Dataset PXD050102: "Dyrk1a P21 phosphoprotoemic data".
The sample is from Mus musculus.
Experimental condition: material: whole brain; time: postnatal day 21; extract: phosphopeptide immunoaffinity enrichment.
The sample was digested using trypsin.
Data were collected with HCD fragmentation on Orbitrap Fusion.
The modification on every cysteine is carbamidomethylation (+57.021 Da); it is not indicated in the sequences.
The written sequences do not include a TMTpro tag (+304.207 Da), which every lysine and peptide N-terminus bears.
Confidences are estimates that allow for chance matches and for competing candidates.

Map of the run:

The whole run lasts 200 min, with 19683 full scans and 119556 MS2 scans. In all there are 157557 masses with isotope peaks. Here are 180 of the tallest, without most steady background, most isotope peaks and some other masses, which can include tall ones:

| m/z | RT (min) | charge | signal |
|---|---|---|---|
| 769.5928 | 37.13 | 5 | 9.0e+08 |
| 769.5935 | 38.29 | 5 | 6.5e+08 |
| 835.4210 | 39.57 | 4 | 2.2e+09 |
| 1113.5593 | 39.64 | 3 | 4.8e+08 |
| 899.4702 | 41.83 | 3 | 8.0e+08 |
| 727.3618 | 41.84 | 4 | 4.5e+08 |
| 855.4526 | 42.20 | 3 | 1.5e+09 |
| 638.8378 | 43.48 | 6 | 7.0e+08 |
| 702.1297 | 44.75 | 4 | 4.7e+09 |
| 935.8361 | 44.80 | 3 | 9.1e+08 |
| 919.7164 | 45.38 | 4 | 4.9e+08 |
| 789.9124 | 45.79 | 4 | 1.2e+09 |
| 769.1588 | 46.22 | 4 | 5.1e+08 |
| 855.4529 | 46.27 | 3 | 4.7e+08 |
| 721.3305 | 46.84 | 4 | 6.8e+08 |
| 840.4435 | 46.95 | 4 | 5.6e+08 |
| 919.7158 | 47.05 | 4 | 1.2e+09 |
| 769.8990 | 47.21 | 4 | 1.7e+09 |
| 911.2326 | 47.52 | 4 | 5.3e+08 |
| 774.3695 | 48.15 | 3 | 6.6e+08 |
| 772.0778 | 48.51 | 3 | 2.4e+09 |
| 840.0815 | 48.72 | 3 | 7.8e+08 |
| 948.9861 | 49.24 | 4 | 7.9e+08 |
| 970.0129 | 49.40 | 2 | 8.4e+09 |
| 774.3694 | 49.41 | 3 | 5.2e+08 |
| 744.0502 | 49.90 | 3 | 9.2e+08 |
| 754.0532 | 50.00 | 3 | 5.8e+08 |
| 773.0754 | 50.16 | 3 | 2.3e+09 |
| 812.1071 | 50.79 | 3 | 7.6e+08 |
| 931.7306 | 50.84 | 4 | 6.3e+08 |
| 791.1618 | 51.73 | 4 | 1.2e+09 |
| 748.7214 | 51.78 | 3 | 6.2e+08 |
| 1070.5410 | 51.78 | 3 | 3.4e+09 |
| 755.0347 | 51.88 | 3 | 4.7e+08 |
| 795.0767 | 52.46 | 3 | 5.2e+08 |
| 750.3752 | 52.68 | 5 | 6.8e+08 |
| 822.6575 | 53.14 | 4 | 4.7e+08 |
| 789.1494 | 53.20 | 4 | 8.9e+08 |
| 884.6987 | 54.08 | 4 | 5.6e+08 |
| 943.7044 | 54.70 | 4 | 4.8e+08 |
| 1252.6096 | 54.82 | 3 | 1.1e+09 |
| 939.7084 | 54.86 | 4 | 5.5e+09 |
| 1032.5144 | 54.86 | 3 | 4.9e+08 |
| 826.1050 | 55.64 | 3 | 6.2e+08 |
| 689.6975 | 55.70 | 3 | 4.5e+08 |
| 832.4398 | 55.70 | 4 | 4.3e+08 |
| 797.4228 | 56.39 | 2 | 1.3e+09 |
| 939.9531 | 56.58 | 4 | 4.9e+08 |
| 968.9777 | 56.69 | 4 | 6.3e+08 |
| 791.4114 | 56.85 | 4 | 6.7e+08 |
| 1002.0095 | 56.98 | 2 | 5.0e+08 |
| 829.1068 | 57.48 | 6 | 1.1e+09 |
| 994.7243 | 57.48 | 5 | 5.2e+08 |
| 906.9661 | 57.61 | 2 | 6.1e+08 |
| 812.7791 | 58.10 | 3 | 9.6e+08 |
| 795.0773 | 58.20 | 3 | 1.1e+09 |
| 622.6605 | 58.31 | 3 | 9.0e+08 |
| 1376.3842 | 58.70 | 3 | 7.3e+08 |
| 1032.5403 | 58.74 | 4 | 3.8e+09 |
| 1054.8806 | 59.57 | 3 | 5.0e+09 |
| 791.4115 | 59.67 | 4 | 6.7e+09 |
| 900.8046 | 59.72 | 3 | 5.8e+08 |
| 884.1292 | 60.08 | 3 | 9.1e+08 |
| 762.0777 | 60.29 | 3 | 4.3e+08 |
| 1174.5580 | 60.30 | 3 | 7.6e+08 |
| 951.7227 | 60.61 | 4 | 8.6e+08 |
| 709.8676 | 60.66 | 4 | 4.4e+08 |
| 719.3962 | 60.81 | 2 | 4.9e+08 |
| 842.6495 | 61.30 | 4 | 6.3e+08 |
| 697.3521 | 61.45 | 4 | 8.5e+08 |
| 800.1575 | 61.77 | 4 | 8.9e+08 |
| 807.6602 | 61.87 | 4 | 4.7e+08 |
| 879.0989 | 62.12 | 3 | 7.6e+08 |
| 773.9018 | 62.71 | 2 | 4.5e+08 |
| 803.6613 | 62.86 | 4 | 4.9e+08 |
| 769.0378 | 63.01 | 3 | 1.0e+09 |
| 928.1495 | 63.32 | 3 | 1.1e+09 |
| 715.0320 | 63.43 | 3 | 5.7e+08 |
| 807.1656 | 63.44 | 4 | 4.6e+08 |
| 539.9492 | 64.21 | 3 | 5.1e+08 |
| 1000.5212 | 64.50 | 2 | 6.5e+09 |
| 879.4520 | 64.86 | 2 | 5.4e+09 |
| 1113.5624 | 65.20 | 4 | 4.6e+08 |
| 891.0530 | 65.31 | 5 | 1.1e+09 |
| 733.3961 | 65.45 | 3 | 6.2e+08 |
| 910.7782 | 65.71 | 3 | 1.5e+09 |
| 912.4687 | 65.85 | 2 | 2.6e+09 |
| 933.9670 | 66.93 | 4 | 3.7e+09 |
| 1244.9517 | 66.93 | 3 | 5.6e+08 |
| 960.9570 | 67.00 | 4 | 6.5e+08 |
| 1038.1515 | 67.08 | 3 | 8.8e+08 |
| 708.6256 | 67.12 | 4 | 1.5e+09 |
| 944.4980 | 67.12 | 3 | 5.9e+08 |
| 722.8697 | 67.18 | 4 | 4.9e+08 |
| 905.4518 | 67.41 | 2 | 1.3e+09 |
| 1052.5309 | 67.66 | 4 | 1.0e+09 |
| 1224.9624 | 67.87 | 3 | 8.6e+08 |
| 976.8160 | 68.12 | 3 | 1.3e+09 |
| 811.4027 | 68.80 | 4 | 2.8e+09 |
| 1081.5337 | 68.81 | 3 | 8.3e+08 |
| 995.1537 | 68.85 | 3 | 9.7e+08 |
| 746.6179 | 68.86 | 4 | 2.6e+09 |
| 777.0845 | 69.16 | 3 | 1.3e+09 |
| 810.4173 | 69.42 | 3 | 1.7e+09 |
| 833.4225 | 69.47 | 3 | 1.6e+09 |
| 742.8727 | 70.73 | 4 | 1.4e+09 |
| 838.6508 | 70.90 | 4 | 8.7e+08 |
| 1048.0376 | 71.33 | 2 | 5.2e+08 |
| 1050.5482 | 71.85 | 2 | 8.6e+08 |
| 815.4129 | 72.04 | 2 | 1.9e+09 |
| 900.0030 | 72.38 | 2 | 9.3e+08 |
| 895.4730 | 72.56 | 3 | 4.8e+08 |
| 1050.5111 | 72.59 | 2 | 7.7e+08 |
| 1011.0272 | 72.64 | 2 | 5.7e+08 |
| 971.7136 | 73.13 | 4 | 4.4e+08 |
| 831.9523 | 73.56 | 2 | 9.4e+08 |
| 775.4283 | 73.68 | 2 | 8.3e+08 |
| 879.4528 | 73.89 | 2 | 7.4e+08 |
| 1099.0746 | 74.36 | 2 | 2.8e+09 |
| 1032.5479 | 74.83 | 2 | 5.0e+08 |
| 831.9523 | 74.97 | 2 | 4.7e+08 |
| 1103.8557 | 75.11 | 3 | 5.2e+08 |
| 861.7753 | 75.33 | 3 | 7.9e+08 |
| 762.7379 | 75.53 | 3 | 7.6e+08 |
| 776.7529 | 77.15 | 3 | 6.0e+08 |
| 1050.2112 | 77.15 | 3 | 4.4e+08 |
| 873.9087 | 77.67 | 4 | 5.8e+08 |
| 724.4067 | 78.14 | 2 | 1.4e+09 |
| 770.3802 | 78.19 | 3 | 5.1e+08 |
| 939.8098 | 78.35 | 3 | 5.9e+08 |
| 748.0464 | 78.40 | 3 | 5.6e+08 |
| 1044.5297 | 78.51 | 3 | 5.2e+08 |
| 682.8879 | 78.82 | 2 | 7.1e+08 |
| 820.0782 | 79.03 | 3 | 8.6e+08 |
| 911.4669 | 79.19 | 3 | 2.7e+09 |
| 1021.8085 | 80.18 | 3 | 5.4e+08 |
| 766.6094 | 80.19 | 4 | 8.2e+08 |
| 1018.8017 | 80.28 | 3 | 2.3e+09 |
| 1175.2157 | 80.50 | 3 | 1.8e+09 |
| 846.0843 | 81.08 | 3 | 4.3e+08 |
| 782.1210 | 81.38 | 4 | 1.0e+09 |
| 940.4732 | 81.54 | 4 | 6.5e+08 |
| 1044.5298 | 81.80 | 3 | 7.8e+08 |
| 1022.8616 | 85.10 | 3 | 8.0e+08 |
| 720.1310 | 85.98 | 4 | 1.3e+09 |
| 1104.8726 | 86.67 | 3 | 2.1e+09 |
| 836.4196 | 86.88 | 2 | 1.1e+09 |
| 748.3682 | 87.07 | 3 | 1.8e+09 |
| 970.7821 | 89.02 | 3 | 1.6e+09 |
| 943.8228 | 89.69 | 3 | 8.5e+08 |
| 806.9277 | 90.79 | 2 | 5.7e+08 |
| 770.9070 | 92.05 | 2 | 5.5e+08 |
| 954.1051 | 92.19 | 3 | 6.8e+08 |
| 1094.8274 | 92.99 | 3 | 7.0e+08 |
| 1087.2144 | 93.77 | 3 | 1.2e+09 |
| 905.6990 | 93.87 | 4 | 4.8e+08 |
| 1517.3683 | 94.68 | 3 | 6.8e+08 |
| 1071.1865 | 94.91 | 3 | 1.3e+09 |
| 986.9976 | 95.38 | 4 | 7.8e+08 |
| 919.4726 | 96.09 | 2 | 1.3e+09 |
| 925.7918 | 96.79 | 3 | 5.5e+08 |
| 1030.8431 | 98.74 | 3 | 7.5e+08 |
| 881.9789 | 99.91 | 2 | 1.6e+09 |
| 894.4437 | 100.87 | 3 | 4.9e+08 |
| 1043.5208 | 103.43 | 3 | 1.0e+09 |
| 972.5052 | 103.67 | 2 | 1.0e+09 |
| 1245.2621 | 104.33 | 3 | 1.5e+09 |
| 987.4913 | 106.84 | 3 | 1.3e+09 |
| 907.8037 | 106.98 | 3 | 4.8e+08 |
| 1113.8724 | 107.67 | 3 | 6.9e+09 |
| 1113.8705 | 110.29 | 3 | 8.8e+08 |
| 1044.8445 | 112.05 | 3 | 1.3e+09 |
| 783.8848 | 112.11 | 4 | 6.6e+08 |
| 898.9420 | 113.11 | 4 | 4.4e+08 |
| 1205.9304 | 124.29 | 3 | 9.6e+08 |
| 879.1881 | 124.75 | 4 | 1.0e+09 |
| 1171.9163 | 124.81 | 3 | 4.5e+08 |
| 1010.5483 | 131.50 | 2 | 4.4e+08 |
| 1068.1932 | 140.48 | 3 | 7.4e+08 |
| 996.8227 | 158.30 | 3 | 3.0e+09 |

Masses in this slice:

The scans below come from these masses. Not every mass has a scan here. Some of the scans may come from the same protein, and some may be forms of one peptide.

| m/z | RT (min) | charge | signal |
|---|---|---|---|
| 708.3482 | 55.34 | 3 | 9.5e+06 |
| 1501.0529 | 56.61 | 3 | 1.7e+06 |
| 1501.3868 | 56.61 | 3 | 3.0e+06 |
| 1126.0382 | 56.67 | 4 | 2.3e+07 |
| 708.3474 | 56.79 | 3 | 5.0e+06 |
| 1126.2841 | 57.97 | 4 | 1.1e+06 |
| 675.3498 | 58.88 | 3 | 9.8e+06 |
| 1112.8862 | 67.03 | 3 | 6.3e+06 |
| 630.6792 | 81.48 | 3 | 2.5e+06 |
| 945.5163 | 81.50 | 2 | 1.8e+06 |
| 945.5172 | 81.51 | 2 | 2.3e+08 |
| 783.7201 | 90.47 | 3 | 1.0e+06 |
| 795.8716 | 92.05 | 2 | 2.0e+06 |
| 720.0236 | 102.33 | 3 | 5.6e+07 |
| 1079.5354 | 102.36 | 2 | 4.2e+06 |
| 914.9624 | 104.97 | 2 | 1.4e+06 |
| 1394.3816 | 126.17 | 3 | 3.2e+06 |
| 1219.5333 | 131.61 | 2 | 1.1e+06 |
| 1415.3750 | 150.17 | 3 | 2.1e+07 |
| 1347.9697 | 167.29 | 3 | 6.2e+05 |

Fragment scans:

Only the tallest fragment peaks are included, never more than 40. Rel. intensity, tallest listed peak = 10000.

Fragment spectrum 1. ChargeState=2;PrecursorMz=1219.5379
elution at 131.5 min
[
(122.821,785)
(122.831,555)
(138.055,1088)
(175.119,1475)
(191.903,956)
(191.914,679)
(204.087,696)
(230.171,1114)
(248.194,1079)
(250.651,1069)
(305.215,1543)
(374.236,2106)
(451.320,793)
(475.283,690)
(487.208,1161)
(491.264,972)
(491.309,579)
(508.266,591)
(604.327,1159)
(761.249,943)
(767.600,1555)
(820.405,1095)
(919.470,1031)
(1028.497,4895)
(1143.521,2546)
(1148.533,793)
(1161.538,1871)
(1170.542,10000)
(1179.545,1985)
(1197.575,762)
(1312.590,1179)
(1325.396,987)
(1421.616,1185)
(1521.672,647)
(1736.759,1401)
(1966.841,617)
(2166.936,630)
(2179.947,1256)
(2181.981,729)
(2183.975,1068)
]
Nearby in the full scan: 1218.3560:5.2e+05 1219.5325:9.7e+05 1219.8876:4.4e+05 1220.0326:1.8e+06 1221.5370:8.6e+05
Identified fragments: y1+ = 175.119, y3+ = 508.266, y8+ = 1028.497, y9+ = 1143.521, y11+ = 1421.616, y14+ = 1736.759, y16+ = 1966.841, b2-H3PO4+ = 475.283, b3-H3PO4+ = 604.327, b5-H3PO4+ = 820.405, b6-H3PO4+ = 919.470, b9-H3PO4+ = 1312.590, precursor-H3PO4++ = 1170.542, cleaved tag = 305.215
ID: S[Phospho]TESEVYDDGTNTFFWR - 98%
Protein: Phosphatidylserine synthase 2 (Ptdss2, Q9Z1X2)

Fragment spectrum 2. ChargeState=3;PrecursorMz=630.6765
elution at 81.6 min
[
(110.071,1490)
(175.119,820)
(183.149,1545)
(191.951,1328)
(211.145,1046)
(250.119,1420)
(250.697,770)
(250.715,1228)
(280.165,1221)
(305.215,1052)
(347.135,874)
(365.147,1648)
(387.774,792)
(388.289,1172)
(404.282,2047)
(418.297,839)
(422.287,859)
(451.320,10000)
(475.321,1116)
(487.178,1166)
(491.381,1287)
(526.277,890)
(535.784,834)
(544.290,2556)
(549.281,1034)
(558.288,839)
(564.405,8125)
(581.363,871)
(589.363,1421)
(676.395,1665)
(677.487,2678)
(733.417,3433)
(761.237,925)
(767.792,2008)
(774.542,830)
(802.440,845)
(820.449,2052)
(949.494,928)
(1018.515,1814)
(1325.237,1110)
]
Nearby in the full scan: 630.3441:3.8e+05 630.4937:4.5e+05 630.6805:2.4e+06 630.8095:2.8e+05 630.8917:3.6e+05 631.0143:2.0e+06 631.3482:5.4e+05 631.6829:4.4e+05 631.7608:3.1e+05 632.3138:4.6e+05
Identified fragments: y1+ = 451.320, y2+ = 564.405, y3+ = 677.487, y4+ = 774.542, y4++ = 387.774, b1+ = 404.282, b2+ = 475.321, b4+ = 589.363, b5+ = 676.395, b6+ = 733.417, b7+ = 820.449, b8+ = 949.494, y5-H3PO4++ = 422.287, b7-H2O+ = 802.440, b9-H3PO4+ = 1018.515, int. PL-CO = 183.149, int. PL = 211.145, cleaved tag = 305.215
ID: VAGGSGSES[Phospho]PLLK - 99%
Protein: Phosphatidylserine synthase 2 (Ptdss2, Q9Z1X2)

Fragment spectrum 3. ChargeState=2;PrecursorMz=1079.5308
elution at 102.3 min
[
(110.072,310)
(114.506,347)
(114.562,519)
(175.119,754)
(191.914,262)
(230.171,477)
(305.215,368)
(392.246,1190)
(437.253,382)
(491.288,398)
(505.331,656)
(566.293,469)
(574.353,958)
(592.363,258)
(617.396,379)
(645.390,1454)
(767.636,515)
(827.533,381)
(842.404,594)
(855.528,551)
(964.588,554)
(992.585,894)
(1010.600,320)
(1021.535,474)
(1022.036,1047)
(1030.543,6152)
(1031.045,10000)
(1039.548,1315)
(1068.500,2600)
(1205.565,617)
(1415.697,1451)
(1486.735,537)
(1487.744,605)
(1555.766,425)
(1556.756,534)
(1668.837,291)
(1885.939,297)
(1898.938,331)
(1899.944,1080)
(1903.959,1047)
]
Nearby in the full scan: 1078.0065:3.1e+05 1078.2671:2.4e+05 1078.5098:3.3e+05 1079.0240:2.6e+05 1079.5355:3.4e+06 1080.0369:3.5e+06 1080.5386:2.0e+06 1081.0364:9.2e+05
Identified fragments: y1+ = 175.119, y3+ = 437.253, y4+ = 566.293, y6+ = 842.404, y8+ = 1068.500, y9+ = 1205.565, y11+ = 1415.697, y12+ = 1486.735, b1+ = 392.246, b2+ = 505.331, y13-H3PO4+ = 1555.766, y14-H3PO4+ = 1668.837, b3-H3PO4+ = 574.353, b4-H3PO4+ = 645.390, b6-H3PO4+ = 855.528, b7-H3PO4+ = 992.585, precursor-H3PO4++ = 1030.543, Imm-H = 110.072, cleaved tag = 305.215, precursor-H3PO4++ iso1 = 1031.045, y12+ iso1 = 1487.744, y13-H3PO4+ iso1 = 1556.756
ID: SLS[Phospho]APLHPEFEEVYR - 99%
Protein: Coiled-coil domain-containing protein 92 (Ccdc92, Q8VDN4)

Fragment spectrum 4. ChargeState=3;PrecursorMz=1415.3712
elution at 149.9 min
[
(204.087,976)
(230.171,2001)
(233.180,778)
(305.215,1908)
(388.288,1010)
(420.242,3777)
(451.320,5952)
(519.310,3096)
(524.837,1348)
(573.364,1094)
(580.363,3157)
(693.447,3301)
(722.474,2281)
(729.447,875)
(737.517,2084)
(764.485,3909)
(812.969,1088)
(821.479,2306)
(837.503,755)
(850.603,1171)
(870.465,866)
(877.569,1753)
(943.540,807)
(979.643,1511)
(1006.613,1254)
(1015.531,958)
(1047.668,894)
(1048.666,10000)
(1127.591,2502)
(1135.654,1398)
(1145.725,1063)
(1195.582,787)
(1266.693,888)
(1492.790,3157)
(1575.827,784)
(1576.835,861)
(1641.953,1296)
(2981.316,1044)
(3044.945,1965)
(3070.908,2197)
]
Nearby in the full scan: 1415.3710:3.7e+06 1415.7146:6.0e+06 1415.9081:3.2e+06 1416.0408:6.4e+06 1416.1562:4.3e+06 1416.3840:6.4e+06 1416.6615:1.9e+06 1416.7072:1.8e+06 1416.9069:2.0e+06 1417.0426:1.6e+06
Identified fragments: y1+ = 451.320, y2+ = 580.363, y3+ = 693.447, y4+ = 764.485, y5+ = 877.569, y6+ = 1006.613, y7+ = 1135.654, y8+ = 1266.693, y10+ = 1492.790, b1+ = 737.517, b2+ = 850.603, b3+ = 979.643, b10++ = 870.465, y11-H3PO4+ = 1575.827, b4-H3PO4+ = 1048.666, b4-H3PO4++ = 524.837, b5-H3PO4+ = 1145.725, b5-H3PO4++ = 573.364, b10-H3PO4+ = 1641.953, b10-H3PO4++ = 821.479, b12-H3PO4++ = 943.540, cleaved tag = 305.215, y11-H3PO4+ iso1 = 1576.835
ID: KLES[Phospho]PPPSTNPFLEDETT[Phospho]PEMEELALEK - 95%
Protein: Vacuolar protein sorting-associated protein 53 homolog (Vps53, Q8CCB4)

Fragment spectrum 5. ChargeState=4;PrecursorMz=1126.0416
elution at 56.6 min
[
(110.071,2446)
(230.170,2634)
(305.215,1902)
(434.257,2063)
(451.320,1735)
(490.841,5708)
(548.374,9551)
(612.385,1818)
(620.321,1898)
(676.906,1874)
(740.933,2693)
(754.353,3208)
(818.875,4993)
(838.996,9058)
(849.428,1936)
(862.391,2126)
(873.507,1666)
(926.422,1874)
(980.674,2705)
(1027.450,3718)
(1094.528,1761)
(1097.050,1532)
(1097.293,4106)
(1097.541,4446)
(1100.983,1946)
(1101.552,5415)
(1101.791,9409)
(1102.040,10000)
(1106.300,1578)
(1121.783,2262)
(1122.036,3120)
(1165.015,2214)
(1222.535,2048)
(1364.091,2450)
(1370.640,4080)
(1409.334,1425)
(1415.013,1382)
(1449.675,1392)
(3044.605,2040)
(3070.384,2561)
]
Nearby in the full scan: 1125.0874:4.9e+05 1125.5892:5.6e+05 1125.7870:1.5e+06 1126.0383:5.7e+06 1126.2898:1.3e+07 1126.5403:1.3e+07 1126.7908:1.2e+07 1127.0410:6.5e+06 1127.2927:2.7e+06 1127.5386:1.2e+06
Identified fragments: y1+ = 451.320, y2+ = 548.374, y3+ = 980.674, y3++ = 490.841, y5++ = 612.385, y6++ = 676.906, y7++ = 740.933, y9++ = 838.996, b1+ = 434.257, b3+ = 620.321, b5+ = 849.428, b8+ = 1094.528, b10+ = 1370.640, b11++ = 754.353, b12++ = 818.875, b13++ = 862.391, b14++ = 926.422, b16++ = 1027.450, b17++ = 1100.983, b18++ = 1165.015, y10-H3PO4++ = 873.507, b22-H3PO4++ = 1364.091, precursor-H3PO4++++ = 1101.552, precursor-NH3++++ = 1121.783, Imm-H = 110.071, cleaved tag = 305.215, precursor-NH3++++ iso1 = 1122.036
ID: EGETQSGTFEHESQSDFQNSQS[Phospho]PVQEQDKPK - 95%
Protein: RNA binding motif protein 6 (Rbm6, S4R1W5)

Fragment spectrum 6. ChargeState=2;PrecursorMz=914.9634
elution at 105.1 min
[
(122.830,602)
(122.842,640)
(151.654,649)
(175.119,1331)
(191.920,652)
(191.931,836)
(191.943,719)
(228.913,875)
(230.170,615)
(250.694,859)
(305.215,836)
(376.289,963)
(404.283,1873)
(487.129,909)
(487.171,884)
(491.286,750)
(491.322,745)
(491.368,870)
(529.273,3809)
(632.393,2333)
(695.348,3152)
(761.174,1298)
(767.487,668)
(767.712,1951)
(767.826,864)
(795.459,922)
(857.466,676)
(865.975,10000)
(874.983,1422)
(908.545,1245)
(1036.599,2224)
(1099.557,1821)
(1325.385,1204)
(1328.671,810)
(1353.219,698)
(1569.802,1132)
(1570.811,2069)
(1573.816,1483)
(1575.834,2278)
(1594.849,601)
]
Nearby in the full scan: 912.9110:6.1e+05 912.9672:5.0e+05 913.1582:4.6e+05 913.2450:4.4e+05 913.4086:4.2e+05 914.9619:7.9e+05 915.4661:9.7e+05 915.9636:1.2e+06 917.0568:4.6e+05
Identified fragments: y1+ = 175.119, y4+ = 529.273, b1+ = 404.283, b3+ = 632.393, b4+ = 795.459, b5+ = 908.545, b6+ = 1036.599, y6-H3PO4+ = 695.348, y9-H3PO4+ = 1099.557, a1+ = 376.289, precursor-H3PO4++ = 865.975, cleaved tag = 305.215
ID: VLDYIQPS[Phospho]PQER - 99%
Protein: RNA binding motif protein 6 (Rbm6, S4R1W5)

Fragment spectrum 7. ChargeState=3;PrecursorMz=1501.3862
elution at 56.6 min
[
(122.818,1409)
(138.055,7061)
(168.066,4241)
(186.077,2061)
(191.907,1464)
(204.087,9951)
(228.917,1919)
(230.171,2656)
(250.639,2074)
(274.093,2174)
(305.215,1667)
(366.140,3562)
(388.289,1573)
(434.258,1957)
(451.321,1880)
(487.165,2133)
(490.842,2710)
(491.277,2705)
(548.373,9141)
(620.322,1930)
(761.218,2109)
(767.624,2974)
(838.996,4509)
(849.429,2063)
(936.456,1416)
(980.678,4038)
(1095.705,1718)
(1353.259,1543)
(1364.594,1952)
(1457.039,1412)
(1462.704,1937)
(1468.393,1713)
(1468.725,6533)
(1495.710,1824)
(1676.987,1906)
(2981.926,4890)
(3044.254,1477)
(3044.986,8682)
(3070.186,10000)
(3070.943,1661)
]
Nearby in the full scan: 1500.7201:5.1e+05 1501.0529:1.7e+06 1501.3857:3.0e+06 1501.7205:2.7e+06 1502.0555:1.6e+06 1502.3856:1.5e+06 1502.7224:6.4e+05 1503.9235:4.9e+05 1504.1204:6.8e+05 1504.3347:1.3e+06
Identified fragments: y1+ = 451.321, y2+ = 548.373, y3+ = 980.678, y3++ = 490.842, y4+ = 1095.705, y9+ = 1676.987, y9++ = 838.996, b1+ = 434.258, b2+ = 491.277, b3+ = 620.322, b5+ = 849.429, b6+ = 936.456, precursor-H3PO4+++ = 1468.393, cleaved tag = 305.215, precursor-H3PO4+++ iso1 = 1468.725
ID: EGETQSGTFEHESQSDFQNSQS[Phospho]PVQEQDKPK selected as M+1 - 30%; else EGETQSGT[Phospho]FEHESQSDFQNSQSPVQEQDKPK selected as M+1 - 20%; else EGETQSGTFEHESQSDFQN[Deamidated]SQS[Phospho]PVQEQDKPK - 10%; else EGETQSGTFEHES[Phospho]QSDFQNSQSPVQEQDKPK selected as M+1 - 5%
Protein: RNA binding motif protein 6 (Rbm6, S4R1W5), if the peptide is right

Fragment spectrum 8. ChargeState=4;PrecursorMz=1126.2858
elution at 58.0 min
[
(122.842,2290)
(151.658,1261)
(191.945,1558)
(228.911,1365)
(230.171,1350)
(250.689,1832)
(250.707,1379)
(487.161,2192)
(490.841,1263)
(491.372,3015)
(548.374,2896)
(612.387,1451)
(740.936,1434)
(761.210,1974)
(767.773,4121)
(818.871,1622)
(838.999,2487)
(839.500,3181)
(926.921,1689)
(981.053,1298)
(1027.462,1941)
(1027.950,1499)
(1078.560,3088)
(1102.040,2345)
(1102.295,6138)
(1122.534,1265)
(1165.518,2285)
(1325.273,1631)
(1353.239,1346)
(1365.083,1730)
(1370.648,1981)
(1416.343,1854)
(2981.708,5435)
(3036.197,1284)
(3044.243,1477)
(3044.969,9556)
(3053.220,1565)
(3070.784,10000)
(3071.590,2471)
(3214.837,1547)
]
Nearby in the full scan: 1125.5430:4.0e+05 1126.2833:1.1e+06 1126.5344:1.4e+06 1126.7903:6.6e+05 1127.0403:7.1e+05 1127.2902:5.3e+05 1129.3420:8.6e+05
Identified fragments: y2+ = 548.374, y3++ = 490.841, y5++ = 612.387, y7++ = 740.936, y9++ = 838.999, b10+ = 1370.648, b12++ = 818.871, b16++ = 1027.462, y12-H3PO4++ = 981.053, y13-NH3++ = 1078.560, y9++ iso1 = 839.500
ID: EGETQSGTFEHESQSDFQNSQS[Phospho]PVQEQDKPK selected as M+1 - 70%; else EGETQSGTFEHESQSDFQNS[Phospho]QSPVQEQDKPK selected as M+1 - 20%
Protein: RNA binding motif protein 6 (Rbm6, S4R1W5)

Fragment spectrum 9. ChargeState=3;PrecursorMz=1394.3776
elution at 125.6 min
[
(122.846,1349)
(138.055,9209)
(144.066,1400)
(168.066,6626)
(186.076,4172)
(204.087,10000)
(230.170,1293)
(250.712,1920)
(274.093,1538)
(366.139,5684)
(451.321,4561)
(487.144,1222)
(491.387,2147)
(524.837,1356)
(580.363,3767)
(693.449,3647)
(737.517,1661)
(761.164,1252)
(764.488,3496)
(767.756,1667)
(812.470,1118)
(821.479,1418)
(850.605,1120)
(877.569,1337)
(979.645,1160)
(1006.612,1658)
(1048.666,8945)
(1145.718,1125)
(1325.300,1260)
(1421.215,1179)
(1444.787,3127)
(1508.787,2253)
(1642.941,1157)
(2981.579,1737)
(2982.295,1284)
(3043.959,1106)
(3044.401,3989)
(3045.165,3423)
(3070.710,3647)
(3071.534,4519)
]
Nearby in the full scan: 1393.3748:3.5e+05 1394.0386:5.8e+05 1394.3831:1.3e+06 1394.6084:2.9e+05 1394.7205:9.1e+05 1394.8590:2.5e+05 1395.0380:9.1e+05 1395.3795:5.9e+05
Identified fragments: y1+ = 451.321, y2+ = 580.363, y3+ = 693.449, y4+ = 764.488, y5+ = 877.569, y6+ = 1006.612, y10+ = 1508.787, b1+ = 737.517, b2+ = 850.605, b3+ = 979.645, y10-CH4SO+ = 1444.787, b4-H3PO4+ = 1048.666, b4-H3PO4++ = 524.837, b5-H3PO4+ = 1145.718, b10-H3PO4++ = 821.479
ID: KLES[Phospho]PPPSTNPFLEDETTPEM[Oxidation]EELALEK selected as M+1 - 90%
Protein: Vacuolar protein sorting-associated protein 53 homolog (Vps53, Q8CCB4)

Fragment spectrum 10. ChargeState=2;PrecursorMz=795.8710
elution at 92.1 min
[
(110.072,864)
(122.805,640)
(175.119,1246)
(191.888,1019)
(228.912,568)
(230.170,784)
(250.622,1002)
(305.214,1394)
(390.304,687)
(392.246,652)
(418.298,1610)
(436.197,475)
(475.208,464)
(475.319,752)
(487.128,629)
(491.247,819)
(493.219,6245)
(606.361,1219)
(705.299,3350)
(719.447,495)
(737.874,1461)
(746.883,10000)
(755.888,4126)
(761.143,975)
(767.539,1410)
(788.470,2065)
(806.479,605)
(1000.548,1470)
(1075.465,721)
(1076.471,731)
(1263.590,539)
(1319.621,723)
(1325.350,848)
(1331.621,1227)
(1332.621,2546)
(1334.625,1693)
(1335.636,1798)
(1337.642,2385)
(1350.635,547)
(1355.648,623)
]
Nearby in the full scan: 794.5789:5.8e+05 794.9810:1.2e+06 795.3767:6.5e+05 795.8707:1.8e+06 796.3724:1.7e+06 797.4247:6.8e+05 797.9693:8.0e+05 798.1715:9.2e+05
Identified fragments: y1+ = 175.119, y3+ = 436.197, y4+ = 493.219, y6+ = 705.299, b1+ = 418.298, b2+ = 475.319, b3+ = 606.361, b4+ = 719.447, y4-H2O+ = 475.208, y10-H3PO4+ = 1075.465, b5-H3PO4+ = 788.470, b7-H3PO4+ = 1000.548, a1+ = 390.304, precursor-H3PO4++ = 746.883, cleaved tag = 305.214, y10-H3PO4+ iso1 = 1076.471
ID: LGMLS[Phospho]PDGTCR - 99%
Protein: Fatty acid synthase (Fasn, P19096)

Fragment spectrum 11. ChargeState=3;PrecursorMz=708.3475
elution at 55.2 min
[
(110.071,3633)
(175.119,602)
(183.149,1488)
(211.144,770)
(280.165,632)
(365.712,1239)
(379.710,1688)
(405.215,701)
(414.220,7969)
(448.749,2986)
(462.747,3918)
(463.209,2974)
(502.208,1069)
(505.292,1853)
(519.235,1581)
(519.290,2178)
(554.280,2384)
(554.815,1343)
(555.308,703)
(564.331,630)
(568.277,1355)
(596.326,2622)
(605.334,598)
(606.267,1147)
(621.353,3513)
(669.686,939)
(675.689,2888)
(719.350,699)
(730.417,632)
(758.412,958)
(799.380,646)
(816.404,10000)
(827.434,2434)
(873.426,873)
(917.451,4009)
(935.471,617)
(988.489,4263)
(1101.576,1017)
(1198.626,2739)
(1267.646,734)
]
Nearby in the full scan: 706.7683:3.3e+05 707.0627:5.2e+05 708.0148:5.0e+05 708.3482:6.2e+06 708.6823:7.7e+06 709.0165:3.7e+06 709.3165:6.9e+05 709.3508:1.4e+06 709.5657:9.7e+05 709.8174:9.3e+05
Identified fragments: -
ID: not identified

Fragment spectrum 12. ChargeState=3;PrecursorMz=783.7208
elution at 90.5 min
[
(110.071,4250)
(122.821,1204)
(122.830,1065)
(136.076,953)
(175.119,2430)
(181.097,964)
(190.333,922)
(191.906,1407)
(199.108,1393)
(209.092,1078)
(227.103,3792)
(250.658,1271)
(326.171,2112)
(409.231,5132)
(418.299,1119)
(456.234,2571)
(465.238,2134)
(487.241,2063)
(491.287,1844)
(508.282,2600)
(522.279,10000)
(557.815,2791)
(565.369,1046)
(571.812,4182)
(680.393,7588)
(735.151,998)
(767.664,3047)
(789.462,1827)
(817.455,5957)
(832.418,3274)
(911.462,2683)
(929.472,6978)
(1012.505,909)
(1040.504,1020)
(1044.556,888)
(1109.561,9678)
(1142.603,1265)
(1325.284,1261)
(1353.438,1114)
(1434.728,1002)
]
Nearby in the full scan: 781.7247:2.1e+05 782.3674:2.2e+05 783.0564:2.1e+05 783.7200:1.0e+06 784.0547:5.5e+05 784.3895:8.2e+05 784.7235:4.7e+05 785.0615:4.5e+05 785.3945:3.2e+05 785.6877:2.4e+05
Identified fragments: y1+ = 175.119, y8+ = 832.418, y9+ = 929.472, y9++ = 465.238, b1+ = 418.299, b2+ = 565.369, b3+ = 680.393, b4+ = 817.455, b4++ = 409.231, b6++ = 522.279, b7++ = 571.812, y9-H2O+ = 911.462, y9-H2O++ = 456.234, y10-H3PO4+ = 1012.505, y11-H3PO4+ = 1109.561, y14-H3PO4+ = 1434.728, a4+ = 789.462, int. PE-CO = 199.108, int. PE-H2O = 209.092, int. PE = 227.103, int. PEV = 326.171, Imm-H = 110.071
ID: LFDHPEVPT[Phospho]PPESASVSR - 99%
Protein: Fatty acid synthase (Fasn, P19096)

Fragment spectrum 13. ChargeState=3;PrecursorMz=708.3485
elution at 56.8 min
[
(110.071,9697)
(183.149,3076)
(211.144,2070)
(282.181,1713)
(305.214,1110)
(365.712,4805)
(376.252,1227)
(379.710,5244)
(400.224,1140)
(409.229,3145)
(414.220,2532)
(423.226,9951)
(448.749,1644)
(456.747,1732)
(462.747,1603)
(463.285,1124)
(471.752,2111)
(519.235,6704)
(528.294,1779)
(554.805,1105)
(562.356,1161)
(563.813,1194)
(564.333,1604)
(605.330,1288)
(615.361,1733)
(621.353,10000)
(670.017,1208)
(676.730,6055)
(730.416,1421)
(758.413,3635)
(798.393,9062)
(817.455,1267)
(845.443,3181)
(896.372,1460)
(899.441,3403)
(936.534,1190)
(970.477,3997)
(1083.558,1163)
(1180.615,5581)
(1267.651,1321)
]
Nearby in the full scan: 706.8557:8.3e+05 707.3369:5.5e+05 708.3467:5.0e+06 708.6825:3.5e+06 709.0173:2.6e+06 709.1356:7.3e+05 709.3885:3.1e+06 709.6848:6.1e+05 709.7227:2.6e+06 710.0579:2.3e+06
Identified fragments: y3+ = 758.413, y3++ = 379.710, y4+ = 845.443, y4++ = 423.226, b1+ = 376.252, b2+ = 463.285, b3+ = 564.333, b4+ = 621.353, y4-H2O++ = 414.220, Imm-H = 110.071, cleaved tag = 305.214
ID: ASTGGHQSSCSFCK selected as M+1 - 35%
Protein: RNA binding motif protein 6 (Rbm6, S4R1W5), if the peptide is right

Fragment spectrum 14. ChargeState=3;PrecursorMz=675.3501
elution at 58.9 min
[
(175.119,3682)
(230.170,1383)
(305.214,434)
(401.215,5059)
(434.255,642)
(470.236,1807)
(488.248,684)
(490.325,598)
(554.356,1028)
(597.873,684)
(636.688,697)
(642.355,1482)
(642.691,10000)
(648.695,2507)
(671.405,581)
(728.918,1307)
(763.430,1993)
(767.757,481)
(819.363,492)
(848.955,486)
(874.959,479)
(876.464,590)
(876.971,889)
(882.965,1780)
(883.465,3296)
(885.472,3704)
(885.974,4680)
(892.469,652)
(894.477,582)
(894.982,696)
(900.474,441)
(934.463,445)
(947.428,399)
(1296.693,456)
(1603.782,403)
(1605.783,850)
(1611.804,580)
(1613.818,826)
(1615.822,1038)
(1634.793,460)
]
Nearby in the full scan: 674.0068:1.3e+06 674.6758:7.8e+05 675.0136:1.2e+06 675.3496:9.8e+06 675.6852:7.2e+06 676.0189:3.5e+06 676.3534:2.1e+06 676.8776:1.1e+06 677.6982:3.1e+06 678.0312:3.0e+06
Identified fragments: y1+ = 175.119, y3+ = 401.215, b1+ = 434.255, b3++ = 490.325, b4++ = 554.356, b5++ = 597.873, b6++ = 671.405, b7++ = 728.918, y4-H3PO4+ = 470.236, y7-H3PO4+ = 819.363, y8-H3PO4+ = 947.428, b8-H3PO4++ = 763.430, precursor-H3PO4+++ = 642.691, cleaved tag = 305.214
ID: EKLQSFDS[Phospho]PER - 99%
Protein: RNA binding motif protein 6 (Rbm6, S4R1W5)

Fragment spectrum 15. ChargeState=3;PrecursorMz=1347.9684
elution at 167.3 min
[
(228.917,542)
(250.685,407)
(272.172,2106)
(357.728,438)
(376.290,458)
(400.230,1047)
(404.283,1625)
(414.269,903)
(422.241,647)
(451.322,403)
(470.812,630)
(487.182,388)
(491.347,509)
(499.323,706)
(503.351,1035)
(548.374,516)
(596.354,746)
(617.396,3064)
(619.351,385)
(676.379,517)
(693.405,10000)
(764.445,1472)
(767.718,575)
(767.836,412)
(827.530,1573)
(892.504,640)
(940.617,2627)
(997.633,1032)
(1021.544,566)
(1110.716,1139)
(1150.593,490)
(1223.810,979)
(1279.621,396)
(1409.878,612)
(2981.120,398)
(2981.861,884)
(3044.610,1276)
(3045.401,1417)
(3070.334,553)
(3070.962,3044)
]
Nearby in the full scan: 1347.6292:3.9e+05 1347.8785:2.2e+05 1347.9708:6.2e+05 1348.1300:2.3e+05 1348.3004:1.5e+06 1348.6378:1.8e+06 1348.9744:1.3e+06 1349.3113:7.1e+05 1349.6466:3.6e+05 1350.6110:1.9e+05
Identified fragments: y2+ = 272.172, y3+ = 400.230, y5+ = 596.354, y6+ = 693.405, y7+ = 764.445, y8+ = 892.504, y9+ = 1021.544, y10+ = 1150.593, y11+ = 1279.621, b1+ = 404.283, b2+ = 503.351, b3+ = 617.396, b5+ = 827.530, b6+ = 940.617, b7+ = 997.633, b8+ = 1110.716, b9+ = 1223.810, b11+ = 1409.878, y6-NH3+ = 676.379, a1+ = 376.290, int. PPVQ = 422.241
ID: VVNPLIGLLGEYGGDS[Phospho]DYEEEEEEEQAPPVQPR - 50%; else VVNPLIGLLGEYGGDSDY[Phospho]EEEEEEEQAPPVQPR - 25%; else VVNPLIGLLGEY[Phospho]GGDSDYEEEEEEEQAPPVQPR - 20%
Protein: RNA binding motif protein 6 (Rbm6, S4R1W5)

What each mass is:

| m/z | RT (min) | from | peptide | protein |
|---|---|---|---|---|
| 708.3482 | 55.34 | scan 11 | unassigned | - |
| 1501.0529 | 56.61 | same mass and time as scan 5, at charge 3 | EGETQSGTFEHESQSDFQNSQS[Phospho]PVQEQDKPK | Rbm6 |
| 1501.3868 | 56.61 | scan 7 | EGETQSGTFEHESQSDFQNSQS[Phospho]PVQEQDKPK selected as M+1 (only a guess) | Rbm6, if the peptide is right |
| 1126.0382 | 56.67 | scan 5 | EGETQSGTFEHESQSDFQNSQS[Phospho]PVQEQDKPK | Rbm6 |
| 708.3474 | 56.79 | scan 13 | ASTGGHQSSCSFCK selected as M+1 (only a guess) | Rbm6, if the peptide is right |
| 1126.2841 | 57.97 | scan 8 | EGETQSGTFEHESQSDFQNSQS[Phospho]PVQEQDKPK selected as M+1 (site uncertain) | Rbm6 |
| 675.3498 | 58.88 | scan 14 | EKLQSFDS[Phospho]PER | Rbm6 |
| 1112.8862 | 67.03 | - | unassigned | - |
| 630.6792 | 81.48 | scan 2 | VAGGSGSES[Phospho]PLLK | Ptdss2 |
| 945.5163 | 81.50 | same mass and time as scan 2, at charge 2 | VAGGSGSES[Phospho]PLLK | Ptdss2 |
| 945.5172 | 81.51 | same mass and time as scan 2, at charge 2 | VAGGSGSES[Phospho]PLLK | Ptdss2 |
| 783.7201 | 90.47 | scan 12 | LFDHPEVPT[Phospho]PPESASVSR | Fasn |
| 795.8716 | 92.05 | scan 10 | LGMLS[Phospho]PDGTCR | Fasn |
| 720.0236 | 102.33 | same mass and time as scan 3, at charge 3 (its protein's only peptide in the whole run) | SLS[Phospho]APLHPEFEEVYR | Ccdc92 (rests on one peptide) |
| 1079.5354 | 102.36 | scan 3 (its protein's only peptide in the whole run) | SLS[Phospho]APLHPEFEEVYR | Ccdc92 (rests on one peptide) |
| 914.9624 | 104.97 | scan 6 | VLDYIQPS[Phospho]PQER | Rbm6 |
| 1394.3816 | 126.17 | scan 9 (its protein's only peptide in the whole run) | KLES[Phospho]PPPSTNPFLEDETTPEM[Oxidation]EELALEK selected as M+1 | Vps53 (rests on one peptide) |
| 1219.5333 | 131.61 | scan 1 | S[Phospho]TESEVYDDGTNTFFWR | Ptdss2 |
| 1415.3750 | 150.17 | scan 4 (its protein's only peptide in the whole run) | KLES[Phospho]PPPSTNPFLEDETT[Phospho]PEMEELALEK | Vps53 (rests on one peptide) |
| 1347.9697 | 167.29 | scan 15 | VVNPLIGLLGEYGGDS[Phospho]DYEEEEEEEQAPPVQPR (site uncertain) | Rbm6 |

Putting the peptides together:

- Scans 1 and 2: 2 peptides of Phosphatidylserine synthase 2 (Ptdss2, Q9Z1X2). These scans cover residues 8-20 and 24-40 of its 473 residues.
- Scans 5, 6, 8, 14 and 15: 4 peptides of RNA binding motif protein 6 (Rbm6, S4R1W5). These scans cover residues 292-303, 341-371, 894-926 and 1013-1023 of its 1118 residues. Scans 7 and 13 may belong here too.
- Scans 10 and 12: 2 peptides of Fatty acid synthase (Fasn, P19096). These scans cover residues 203-213 and 968-985 of its 2504 residues.